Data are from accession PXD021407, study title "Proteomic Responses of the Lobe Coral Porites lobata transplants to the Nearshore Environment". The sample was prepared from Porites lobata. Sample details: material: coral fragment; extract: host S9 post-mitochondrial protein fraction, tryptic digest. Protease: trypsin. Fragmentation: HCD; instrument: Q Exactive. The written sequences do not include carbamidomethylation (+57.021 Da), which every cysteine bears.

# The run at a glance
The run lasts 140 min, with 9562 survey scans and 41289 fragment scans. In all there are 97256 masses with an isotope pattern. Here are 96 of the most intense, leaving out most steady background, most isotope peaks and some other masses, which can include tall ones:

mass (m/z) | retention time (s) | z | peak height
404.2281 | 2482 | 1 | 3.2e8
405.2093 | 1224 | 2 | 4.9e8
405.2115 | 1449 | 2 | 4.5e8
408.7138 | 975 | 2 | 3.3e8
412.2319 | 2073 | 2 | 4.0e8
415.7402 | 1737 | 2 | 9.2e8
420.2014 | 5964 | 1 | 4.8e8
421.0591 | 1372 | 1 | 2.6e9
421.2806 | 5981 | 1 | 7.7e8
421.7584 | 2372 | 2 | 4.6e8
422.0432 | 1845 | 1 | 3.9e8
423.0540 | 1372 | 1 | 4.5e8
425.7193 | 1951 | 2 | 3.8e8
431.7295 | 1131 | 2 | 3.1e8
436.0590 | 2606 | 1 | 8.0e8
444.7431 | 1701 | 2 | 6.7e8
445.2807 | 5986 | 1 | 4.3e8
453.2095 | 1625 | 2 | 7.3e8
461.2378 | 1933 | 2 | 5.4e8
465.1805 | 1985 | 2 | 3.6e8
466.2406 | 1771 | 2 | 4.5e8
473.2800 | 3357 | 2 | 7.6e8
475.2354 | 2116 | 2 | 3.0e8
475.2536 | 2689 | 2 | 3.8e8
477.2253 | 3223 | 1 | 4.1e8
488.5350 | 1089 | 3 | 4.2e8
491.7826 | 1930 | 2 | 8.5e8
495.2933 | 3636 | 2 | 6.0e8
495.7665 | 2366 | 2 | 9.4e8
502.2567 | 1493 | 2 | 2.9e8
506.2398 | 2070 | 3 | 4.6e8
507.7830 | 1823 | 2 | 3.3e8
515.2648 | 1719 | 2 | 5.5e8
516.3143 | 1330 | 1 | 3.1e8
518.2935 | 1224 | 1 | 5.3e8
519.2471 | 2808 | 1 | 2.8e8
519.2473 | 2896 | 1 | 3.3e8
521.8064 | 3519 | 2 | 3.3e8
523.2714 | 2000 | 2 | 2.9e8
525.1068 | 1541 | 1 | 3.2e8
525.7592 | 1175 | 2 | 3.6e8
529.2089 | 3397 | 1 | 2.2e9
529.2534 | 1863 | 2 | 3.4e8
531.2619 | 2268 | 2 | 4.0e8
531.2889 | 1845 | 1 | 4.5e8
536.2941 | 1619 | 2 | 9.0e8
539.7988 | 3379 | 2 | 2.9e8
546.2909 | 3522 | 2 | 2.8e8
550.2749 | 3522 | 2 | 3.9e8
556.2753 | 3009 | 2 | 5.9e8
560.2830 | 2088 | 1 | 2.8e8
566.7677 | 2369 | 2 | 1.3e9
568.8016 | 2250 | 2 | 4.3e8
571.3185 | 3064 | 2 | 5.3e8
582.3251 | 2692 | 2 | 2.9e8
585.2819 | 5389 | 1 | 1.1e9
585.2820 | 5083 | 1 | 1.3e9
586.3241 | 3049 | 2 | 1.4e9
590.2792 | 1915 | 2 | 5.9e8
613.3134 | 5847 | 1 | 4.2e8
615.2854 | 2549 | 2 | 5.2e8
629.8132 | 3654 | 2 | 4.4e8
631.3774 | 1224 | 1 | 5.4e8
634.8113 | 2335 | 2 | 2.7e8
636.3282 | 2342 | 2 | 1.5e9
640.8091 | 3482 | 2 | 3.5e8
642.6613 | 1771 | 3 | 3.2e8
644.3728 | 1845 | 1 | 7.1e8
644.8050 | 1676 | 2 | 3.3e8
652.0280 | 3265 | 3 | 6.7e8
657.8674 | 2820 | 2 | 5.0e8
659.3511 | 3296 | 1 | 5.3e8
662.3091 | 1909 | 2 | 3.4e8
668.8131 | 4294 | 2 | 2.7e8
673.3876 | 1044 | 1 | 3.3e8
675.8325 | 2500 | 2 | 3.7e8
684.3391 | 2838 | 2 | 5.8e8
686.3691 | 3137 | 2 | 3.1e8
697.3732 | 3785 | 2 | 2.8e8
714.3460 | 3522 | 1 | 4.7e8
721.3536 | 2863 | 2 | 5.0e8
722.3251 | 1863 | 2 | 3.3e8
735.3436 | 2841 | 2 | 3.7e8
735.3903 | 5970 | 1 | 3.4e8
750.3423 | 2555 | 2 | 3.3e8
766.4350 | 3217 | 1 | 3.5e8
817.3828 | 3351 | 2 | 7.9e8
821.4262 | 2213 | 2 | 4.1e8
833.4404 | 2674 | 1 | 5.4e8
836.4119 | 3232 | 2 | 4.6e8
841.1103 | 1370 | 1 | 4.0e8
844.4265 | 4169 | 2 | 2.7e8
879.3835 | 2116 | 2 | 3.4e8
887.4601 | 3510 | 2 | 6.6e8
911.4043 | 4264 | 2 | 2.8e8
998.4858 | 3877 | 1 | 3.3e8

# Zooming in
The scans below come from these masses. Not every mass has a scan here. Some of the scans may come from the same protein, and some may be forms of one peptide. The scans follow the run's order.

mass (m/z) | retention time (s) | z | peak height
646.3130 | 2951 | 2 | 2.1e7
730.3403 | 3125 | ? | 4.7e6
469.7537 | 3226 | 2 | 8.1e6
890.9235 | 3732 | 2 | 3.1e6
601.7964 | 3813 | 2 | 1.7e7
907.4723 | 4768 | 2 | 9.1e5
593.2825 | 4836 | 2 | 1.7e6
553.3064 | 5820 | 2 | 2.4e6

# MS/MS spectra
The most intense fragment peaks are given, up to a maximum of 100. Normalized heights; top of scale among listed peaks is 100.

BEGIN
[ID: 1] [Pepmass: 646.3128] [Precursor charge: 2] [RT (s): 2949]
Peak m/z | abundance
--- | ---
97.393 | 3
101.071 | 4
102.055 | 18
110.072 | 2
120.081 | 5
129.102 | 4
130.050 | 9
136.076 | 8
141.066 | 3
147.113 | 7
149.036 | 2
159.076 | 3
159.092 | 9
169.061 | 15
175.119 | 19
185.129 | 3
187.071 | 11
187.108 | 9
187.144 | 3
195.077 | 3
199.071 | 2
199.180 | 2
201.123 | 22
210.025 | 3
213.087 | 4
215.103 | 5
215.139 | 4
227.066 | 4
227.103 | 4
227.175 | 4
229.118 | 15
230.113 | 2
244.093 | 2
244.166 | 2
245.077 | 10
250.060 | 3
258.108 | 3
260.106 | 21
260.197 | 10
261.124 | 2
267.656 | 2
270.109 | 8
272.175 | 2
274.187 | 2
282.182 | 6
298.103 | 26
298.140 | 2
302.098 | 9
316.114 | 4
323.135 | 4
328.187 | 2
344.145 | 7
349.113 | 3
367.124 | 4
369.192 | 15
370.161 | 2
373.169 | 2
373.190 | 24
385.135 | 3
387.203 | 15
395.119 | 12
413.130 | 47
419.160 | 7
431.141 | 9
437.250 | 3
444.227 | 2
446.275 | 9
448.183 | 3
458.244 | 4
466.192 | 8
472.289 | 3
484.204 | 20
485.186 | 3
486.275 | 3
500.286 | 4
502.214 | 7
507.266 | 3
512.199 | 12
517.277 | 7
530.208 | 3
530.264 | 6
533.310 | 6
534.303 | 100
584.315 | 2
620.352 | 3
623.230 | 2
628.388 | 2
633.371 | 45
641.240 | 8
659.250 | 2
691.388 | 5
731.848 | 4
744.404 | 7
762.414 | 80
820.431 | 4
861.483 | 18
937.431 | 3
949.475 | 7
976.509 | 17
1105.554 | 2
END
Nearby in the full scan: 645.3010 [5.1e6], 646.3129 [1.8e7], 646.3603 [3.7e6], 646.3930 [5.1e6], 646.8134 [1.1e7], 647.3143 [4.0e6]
Sequence: EGEDVEVPYVR (confidence 99%)
Source protein: E1 ubiquitin-activating enzyme (PLOB_00023557, A0ABN8NMJ7)
Ions assigned: 102.055 [a1]; 136.076 [immonium Y]; 159.076 [a2]; 169.061 [b2-H2O]; 175.119 [y1]; 187.071 [b2]; 187.108 [int. DV-CO]; 201.123 [int. VE-CO]; 215.103 [int. DV]; 227.066 [int. ED-H2O]; 229.118 [int. VE]; 245.077 [int. ED]; 261.124 [int. PY]; 274.187 [y2]; 298.103 [b3-H2O]; 302.098 [int. GED]; 316.114 [b3]; 328.187 [int. VEV]; 344.145 [int. EDV]; 413.130 [b4-H2O]; 431.141 [b4]; 437.250 [y3]; 502.214 [a5]; 512.199 [b5-H2O]; 517.277 [y4-NH3]; 530.208 [b5]; 534.303 [y4]; 633.371 [y5]; 641.240 [b6-H2O]; 659.250 [b6]; 744.404 [y6-H2O]; 762.414 [y6]; 861.483 [y7]; 976.509 [y8]; 1105.554 [y9]

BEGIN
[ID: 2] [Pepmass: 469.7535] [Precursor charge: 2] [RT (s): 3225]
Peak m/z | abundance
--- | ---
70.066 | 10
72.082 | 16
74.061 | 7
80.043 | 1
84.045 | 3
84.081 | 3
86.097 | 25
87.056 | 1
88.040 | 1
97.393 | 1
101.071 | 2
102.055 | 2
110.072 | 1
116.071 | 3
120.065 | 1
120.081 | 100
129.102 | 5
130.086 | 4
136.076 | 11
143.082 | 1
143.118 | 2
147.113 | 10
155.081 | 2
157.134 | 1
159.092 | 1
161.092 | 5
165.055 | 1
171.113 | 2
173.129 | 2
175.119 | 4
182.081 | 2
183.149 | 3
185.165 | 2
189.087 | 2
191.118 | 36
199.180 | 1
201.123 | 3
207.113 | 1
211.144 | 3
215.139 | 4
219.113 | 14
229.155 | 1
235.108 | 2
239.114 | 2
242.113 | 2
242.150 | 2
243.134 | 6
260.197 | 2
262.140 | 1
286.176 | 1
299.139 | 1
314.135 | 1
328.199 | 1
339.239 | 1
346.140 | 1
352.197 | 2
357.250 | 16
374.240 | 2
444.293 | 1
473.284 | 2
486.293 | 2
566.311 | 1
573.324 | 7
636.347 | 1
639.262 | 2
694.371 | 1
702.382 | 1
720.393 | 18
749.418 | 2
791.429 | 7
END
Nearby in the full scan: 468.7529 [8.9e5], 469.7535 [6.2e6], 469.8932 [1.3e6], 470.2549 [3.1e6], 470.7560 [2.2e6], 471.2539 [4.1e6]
Sequence: FAFSEPIK (confidence 99%)
Source protein: E1 ubiquitin-activating enzyme (PLOB_00023557, A0ABN8NMJ7)
Ions assigned: 70.066 [immonium P]; 84.045 [immonium E-H2O]; 84.081 [immonium K-NH3]; 86.097 [immonium L/I]; 102.055 [immonium E]; 120.081 [immonium F]; 129.102 [y1-H2O]; 130.086 [y1-NH3]; 147.113 [y1]; 183.149 [int. PI-CO]; 191.118 [a2]; 207.113 [int. FS-CO]; 211.144 [int. PI]; 219.113 [b2]; 235.108 [int. FS]; 260.197 [y2]; 314.135 [int. SEP]; 339.239 [y3-H2O]; 357.250 [y3]; 486.293 [y4]; 573.324 [y5]; 702.382 [y6-H2O]; 720.393 [y6]; 791.429 [y7]

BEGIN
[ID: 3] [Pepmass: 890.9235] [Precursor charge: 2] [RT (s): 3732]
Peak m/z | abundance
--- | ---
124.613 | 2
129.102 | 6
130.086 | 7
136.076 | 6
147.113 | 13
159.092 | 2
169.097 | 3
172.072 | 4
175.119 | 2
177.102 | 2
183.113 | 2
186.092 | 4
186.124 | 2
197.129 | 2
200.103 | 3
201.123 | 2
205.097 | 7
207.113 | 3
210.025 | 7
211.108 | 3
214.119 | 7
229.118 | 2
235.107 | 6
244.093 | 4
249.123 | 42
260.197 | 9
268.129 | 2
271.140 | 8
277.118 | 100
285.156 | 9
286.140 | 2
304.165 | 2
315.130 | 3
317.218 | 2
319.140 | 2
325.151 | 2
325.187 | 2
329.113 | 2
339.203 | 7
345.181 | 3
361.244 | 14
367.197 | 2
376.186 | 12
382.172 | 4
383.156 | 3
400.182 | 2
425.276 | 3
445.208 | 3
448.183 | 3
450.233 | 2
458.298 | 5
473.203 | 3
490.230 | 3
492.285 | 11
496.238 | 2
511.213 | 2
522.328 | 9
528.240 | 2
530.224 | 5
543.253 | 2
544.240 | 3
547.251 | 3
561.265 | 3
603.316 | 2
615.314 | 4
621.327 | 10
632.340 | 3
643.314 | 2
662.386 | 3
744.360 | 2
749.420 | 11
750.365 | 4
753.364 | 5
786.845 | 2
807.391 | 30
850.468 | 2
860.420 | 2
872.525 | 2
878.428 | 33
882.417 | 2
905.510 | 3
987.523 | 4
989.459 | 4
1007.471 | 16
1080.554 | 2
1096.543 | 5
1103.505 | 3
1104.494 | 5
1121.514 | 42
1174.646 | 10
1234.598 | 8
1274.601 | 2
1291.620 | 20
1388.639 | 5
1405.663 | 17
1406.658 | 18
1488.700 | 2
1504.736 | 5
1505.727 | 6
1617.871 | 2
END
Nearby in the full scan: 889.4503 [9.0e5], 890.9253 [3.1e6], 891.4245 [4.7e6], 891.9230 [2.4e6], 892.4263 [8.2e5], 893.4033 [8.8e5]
Sequence: FEVNGLNEAGEEMTLK (confidence 99%)
Source protein: E1 ubiquitin-activating enzyme (PLOB_00023557, A0ABN8NMJ7)
Ions assigned: 129.102 [y1-H2O]; 130.086 [y1-NH3]; 147.113 [y1]; 172.072 [int. NG]; 186.124 [int. VN-CO]; 201.123 [int. EV-CO]; 211.108 [int. EV-H2O]; 214.119 [int. VN]; 229.118 [int. EV]; 244.093 [int. NE]; 249.123 [a2]; 260.197 [y2]; 271.140 [int. VNG]; 277.118 [b2]; 285.156 [int. NGL]; 315.130 [int. NEA]; 361.244 [y3]; 376.186 [b3]; 400.182 [int. EVNG]; 473.203 [b4-NH3]; 490.230 [b4]; 492.285 [y4]; 530.224 [b5-NH3]; 547.251 [b5]; 561.265 [y10²⁺]; 603.316 [y5-H2O]; 621.327 [y5]; 643.314 [b6-NH3]; 744.360 [y14-NH3²⁺]; 750.365 [y6]; 807.391 [y7]; 860.420 [y8-H2O]; 878.428 [y8]; 882.417 [p-NH3²⁺]; 989.459 [y9-H2O]; 1007.471 [y9]; 1103.505 [y10-H2O]; 1104.494 [y10-NH3]; 1121.514 [y10]; 1234.598 [y11]; 1274.601 [y12-NH3]; 1291.620 [y12]; 1388.639 [y13-NH3]; 1405.663 [y13]; 1406.658 [y13+i]; 1504.736 [y14]; 1505.727 [y14+i]

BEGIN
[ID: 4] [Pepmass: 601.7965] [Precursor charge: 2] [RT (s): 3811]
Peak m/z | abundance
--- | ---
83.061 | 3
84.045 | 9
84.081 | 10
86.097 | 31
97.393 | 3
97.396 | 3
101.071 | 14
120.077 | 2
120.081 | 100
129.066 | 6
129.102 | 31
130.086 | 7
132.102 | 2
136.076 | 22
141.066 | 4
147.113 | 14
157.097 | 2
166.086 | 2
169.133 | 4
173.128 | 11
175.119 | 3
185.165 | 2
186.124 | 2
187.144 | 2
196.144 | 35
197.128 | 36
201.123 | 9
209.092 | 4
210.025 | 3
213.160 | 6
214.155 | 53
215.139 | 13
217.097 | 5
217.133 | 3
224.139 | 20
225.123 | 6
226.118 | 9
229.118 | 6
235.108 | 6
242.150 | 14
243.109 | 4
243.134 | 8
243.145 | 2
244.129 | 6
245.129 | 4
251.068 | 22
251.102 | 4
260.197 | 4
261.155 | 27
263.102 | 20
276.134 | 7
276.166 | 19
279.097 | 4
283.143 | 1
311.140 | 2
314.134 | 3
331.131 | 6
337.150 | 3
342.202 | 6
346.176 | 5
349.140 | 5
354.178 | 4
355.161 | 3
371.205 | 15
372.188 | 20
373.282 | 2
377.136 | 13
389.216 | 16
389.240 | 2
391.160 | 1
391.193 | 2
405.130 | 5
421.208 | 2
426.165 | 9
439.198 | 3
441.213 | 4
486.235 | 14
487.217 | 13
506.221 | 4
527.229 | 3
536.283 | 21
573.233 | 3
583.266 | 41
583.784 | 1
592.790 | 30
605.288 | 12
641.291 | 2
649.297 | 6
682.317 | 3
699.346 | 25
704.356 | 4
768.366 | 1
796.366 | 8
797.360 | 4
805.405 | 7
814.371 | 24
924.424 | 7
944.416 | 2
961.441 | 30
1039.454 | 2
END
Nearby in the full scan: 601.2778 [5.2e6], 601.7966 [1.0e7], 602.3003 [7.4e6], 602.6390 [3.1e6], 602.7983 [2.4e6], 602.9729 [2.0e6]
Sequence: QLFDYFQNK (confidence 99%)
Source protein: E1 ubiquitin-activating enzyme (PLOB_00023557, A0ABN8NMJ7)
Ions assigned: 84.045 [immonium Q-NH3]; 84.081 [immonium K-NH3]; 86.097 [immonium L/I]; 101.071 [a1]; 120.081 [immonium F]; 129.102 [y1-H2O]; 130.086 [y1-NH3]; 136.076 [immonium Y]; 147.113 [y1]; 214.155 [a2]; 224.139 [b2-H2O]; 225.123 [b2-NH3]; 235.108 [int. FD-CO]; 242.150 [b2]; 243.109 [int. QN]; 243.145 [y2-H2O]; 244.129 [y2-NH3]; 251.102 [int. DY-CO]; 261.155 [y2]; 263.102 [int. FD]; 276.134 [int. FQ]; 279.097 [int. DY]; 283.143 [int. YF-CO]; 311.140 [int. YF]; 371.205 [b3-H2O]; 372.188 [b3-NH3]; 389.216 [b3]; 426.165 [int. FDY]; 439.198 [int. YFQ]; 486.235 [b4-H2O]; 487.217 [b4-NH3]; 536.283 [y4]; 573.233 [int. FDYF]; 592.790 [p-H2O²⁺]; 649.297 [b5-H2O]; 682.317 [y5-NH3]; 699.346 [y5]; 796.366 [b6-H2O]; 814.371 [b6]; 924.424 [b7-H2O]; 944.416 [y7-NH3]; 961.441 [y7]; 1039.454 [b8-NH3]

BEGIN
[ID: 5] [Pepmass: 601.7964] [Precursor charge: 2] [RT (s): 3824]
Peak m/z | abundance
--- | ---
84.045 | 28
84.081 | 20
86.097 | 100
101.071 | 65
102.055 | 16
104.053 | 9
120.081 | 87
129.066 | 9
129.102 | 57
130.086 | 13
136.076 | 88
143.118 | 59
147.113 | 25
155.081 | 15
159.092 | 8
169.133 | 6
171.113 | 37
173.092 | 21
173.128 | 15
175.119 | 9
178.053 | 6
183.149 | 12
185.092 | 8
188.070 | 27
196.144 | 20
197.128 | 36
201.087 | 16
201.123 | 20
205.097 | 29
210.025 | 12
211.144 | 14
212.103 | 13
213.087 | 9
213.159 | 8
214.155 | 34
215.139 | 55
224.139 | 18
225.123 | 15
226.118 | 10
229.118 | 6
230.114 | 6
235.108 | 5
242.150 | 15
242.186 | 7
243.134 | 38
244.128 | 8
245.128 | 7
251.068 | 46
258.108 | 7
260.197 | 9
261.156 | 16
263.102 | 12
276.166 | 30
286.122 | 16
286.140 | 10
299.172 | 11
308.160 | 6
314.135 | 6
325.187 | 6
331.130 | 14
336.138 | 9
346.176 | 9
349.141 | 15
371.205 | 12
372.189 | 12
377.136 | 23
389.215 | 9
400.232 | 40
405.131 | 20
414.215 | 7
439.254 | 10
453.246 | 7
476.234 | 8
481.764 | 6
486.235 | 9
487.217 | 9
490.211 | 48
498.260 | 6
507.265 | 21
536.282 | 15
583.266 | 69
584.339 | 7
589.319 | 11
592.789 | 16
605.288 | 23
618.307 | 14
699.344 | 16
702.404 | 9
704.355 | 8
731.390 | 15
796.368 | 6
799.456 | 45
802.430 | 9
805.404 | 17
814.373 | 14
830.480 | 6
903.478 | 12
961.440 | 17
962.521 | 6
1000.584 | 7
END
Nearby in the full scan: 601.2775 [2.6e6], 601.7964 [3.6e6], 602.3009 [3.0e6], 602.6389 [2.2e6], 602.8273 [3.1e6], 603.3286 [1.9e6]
The same precursor as scan 4 and at about the same time. Recurring here: that scan's b2, b3, b6, y1, y2, y4, y5 and y7.
Sequence: QLFDYFQNK (confidence 99%)
Source protein: E1 ubiquitin-activating enzyme (PLOB_00023557, A0ABN8NMJ7)
Ions assigned: 84.045 [immonium Q-NH3]; 84.081 [immonium K-NH3]; 86.097 [immonium L/I]; 101.071 [a1]; 120.081 [immonium F]; 129.102 [y1-H2O]; 130.086 [y1-NH3]; 136.076 [immonium Y]; 147.113 [y1]; 214.155 [a2]; 224.139 [b2-H2O]; 225.123 [b2-NH3]; 242.150 [b2]; 244.128 [y2-NH3]; 261.156 [y2]; 371.205 [b3-H2O]; 372.189 [b3-NH3]; 389.215 [b3]; 486.235 [b4-H2O]; 487.217 [b4-NH3]; 536.282 [y4]; 592.789 [p-H2O²⁺]; 699.344 [y5]; 796.368 [b6-H2O]; 814.373 [b6]; 961.440 [y7]

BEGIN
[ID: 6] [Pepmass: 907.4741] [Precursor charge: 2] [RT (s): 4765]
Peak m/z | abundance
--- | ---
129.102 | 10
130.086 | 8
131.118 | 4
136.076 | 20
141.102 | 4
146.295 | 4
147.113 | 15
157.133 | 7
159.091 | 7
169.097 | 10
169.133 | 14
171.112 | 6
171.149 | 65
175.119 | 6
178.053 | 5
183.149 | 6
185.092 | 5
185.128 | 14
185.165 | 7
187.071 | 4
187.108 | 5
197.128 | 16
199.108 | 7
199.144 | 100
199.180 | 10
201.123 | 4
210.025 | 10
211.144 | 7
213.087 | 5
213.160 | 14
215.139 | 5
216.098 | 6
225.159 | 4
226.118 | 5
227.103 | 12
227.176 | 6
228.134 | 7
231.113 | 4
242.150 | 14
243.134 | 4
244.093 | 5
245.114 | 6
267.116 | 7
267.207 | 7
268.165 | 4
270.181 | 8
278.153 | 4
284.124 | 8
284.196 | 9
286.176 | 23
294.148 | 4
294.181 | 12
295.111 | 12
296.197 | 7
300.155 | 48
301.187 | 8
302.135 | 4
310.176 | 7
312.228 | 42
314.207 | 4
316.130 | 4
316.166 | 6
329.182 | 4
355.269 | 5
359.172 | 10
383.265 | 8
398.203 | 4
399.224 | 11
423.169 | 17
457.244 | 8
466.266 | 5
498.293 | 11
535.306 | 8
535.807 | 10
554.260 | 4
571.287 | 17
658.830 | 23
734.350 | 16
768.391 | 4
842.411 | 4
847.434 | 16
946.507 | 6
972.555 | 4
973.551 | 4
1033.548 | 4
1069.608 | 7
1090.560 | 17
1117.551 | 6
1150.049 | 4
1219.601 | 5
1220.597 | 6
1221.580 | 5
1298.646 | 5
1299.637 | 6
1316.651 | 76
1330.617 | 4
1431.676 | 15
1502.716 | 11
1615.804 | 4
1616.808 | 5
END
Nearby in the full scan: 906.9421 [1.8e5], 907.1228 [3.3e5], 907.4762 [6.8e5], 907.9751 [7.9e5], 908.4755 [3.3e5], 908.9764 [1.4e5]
Sequence: VVLADPEGSVLYNYFK (confidence 99%)
Source protein: Tryptophan synthase beta chain-like PALP domain-containing protein (PLOB_00003693, A0ABN8QBT1)
Ions assigned: 129.102 [y1-H2O]; 130.086 [y1-NH3]; 136.076 [immonium Y]; 147.113 [y1]; 157.133 [int. LA-CO]; 169.097 [int. SV-H2O]; 171.149 [a2]; 185.092 [int. DP-CO]; 185.128 [int. LA]; 185.165 [int. VL-CO]; 187.071 [int. AD]; 187.108 [int. SV]; 199.108 [int. PE-CO]; 199.144 [b2]; 213.087 [int. DP]; 213.160 [int. VL]; 227.103 [int. PE]; 284.124 [int. ADP]; 284.196 [int. VLA]; 294.181 [y2]; 300.155 [int. LAD]; 312.228 [b3]; 355.269 [a4]; 383.265 [b4]; 399.224 [int. VLAD]; 457.244 [y3]; 498.293 [b5]; 554.260 [y4-NH3]; 571.287 [y4]; 658.830 [y11²⁺]; 734.350 [y5]; 847.434 [y6]; 946.507 [y7]; 1090.560 [y9]; 1219.601 [y10]; 1220.597 [y10+i]; 1298.646 [y11-H2O]; 1316.651 [y11]; 1431.676 [y12]; 1502.716 [y13]; 1615.804 [y14]; 1616.808 [y14+i]

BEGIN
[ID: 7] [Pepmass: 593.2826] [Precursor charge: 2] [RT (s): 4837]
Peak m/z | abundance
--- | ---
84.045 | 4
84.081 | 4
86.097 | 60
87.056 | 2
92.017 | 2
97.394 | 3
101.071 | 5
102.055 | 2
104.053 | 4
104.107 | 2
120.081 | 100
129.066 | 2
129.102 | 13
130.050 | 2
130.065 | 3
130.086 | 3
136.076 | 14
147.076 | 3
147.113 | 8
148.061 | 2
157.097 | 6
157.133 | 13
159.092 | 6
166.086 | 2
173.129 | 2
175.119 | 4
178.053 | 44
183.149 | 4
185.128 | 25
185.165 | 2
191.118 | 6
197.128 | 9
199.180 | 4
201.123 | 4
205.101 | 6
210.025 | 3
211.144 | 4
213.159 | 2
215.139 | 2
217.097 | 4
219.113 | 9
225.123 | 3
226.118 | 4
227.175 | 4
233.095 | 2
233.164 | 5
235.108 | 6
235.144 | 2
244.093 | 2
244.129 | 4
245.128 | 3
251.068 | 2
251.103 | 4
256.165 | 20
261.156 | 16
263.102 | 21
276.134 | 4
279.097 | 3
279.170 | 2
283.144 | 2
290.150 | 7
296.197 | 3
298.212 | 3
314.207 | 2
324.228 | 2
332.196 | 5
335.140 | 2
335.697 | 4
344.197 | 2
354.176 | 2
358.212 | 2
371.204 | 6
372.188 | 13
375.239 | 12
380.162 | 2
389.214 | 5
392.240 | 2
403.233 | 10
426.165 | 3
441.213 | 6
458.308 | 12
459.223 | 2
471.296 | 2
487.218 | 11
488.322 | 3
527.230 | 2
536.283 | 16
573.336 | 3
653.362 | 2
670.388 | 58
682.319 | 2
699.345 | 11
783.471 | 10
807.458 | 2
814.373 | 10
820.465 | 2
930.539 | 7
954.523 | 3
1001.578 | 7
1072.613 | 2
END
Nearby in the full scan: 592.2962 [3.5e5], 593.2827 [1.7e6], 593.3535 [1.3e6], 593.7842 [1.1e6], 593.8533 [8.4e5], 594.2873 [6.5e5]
Against scan 5, this peptide measures about 17.03 Da lighter. The peaks in common include that scan's y1, y2, y4 and y5. Shifted by that mass: that scan's b2 to 225.123, b3 to 372.188.
Sequence: [-17.0265]-QLFDYFQNK (confidence 99%)
Source protein: E1 ubiquitin-activating enzyme (PLOB_00023557, A0ABN8NMJ7)
Ions assigned: 84.045 [a1]; 84.081 [immonium K-NH3]; 86.097 [immonium L/I]; 87.056 [immonium N]; 101.071 [immonium Q]; 120.081 [immonium F]; 129.102 [y1-H2O]; 130.086 [y1-NH3]; 136.076 [immonium Y]; 147.113 [y1]; 197.128 [a2]; 225.123 [b2]; 244.129 [y2-NH3]; 261.156 [y2]; 344.197 [a3]; 371.204 [y3-H2O]; 372.188 [b3]; 389.214 [y3]; 426.165 [int. FDY]; 459.223 [a4]; 487.218 [b4]; 536.283 [y4]; 682.319 [y5-NH3]; 699.345 [y5]; 814.373 [y6]
Another precursor seems to contribute: LAAFIPDLLGR/2 at m/z 593.35, with 175.119 [y1]; 185.128 [b2]; 256.165 [b3]; 403.233 [b4]; 458.308 [y4]; 573.336 [y5]; 670.388 [y6]; 783.471 [y7]; 930.539 [y8]; 1001.578 [y9]; 1072.613 [y10]

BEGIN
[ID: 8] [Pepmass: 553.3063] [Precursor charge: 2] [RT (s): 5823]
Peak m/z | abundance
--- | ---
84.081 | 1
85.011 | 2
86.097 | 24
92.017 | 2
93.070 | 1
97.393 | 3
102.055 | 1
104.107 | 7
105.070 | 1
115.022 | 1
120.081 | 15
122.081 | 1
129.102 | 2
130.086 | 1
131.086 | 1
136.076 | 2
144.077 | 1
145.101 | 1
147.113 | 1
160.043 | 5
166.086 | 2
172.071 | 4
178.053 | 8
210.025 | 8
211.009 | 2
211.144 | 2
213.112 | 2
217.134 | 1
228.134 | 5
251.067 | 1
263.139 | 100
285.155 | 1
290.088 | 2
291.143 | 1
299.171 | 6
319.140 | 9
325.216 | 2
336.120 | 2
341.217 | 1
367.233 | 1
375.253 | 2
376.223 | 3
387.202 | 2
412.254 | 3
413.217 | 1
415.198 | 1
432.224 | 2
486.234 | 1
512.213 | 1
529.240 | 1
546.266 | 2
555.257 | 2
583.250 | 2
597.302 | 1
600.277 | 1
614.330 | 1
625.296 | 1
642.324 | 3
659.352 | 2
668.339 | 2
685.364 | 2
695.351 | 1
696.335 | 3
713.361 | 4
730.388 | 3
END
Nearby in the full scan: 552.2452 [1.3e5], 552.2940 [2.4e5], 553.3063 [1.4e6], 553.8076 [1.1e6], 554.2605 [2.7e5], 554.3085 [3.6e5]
Sequence: NGFINLALPF (confidence 99%)
Source protein: E1 ubiquitin-activating enzyme (PLOB_00023557, A0ABN8NMJ7)
Ions assigned: 86.097 [immonium L/I]; 120.081 [immonium F]; 144.077 [a2]; 166.086 [y1]; 172.071 [b2]; 211.144 [int. LP]; 228.134 [int. IN]; 263.139 [y2]; 291.143 [a3]; 299.171 [int. NLA]; 319.140 [b3]; 341.217 [int. INL]; 376.223 [y3]; 412.254 [int. INLA]; 415.198 [b4-NH3]; 432.224 [b4]; 529.240 [b5-NH3]; 546.266 [b5]; 642.324 [b6-NH3]; 659.352 [b6]; 713.361 [b7-NH3]; 730.388 [b7]

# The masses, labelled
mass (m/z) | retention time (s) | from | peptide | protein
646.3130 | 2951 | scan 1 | EGEDVEVPYVR | E1 ubiquitin-activating enzyme (A0ABN8NMJ7)
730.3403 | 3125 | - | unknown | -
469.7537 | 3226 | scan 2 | FAFSEPIK | E1 ubiquitin-activating enzyme (A0ABN8NMJ7)
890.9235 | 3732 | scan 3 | FEVNGLNEAGEEMTLK | E1 ubiquitin-activating enzyme (A0ABN8NMJ7)
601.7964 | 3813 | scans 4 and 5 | QLFDYFQNK | E1 ubiquitin-activating enzyme (A0ABN8NMJ7)
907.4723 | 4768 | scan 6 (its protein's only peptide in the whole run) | VVLADPEGSVLYNYFK | Tryptophan synthase beta chain-like PALP domain-containing protein (A0ABN8QBT1) (rests on one peptide)
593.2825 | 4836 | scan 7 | [-17.0265]-QLFDYFQNK | E1 ubiquitin-activating enzyme (A0ABN8NMJ7)
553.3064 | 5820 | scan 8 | NGFINLALPF | E1 ubiquitin-activating enzyme (A0ABN8NMJ7)

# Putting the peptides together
- Scans 1, 2, 3, 4, 5, 7 and 8: 5 peptides of E1 ubiquitin-activating enzyme (PLOB_00023557, A0ABN8NMJ7). These scans cover residues 623-640, 657-681 and 743-753 of its 757 residues.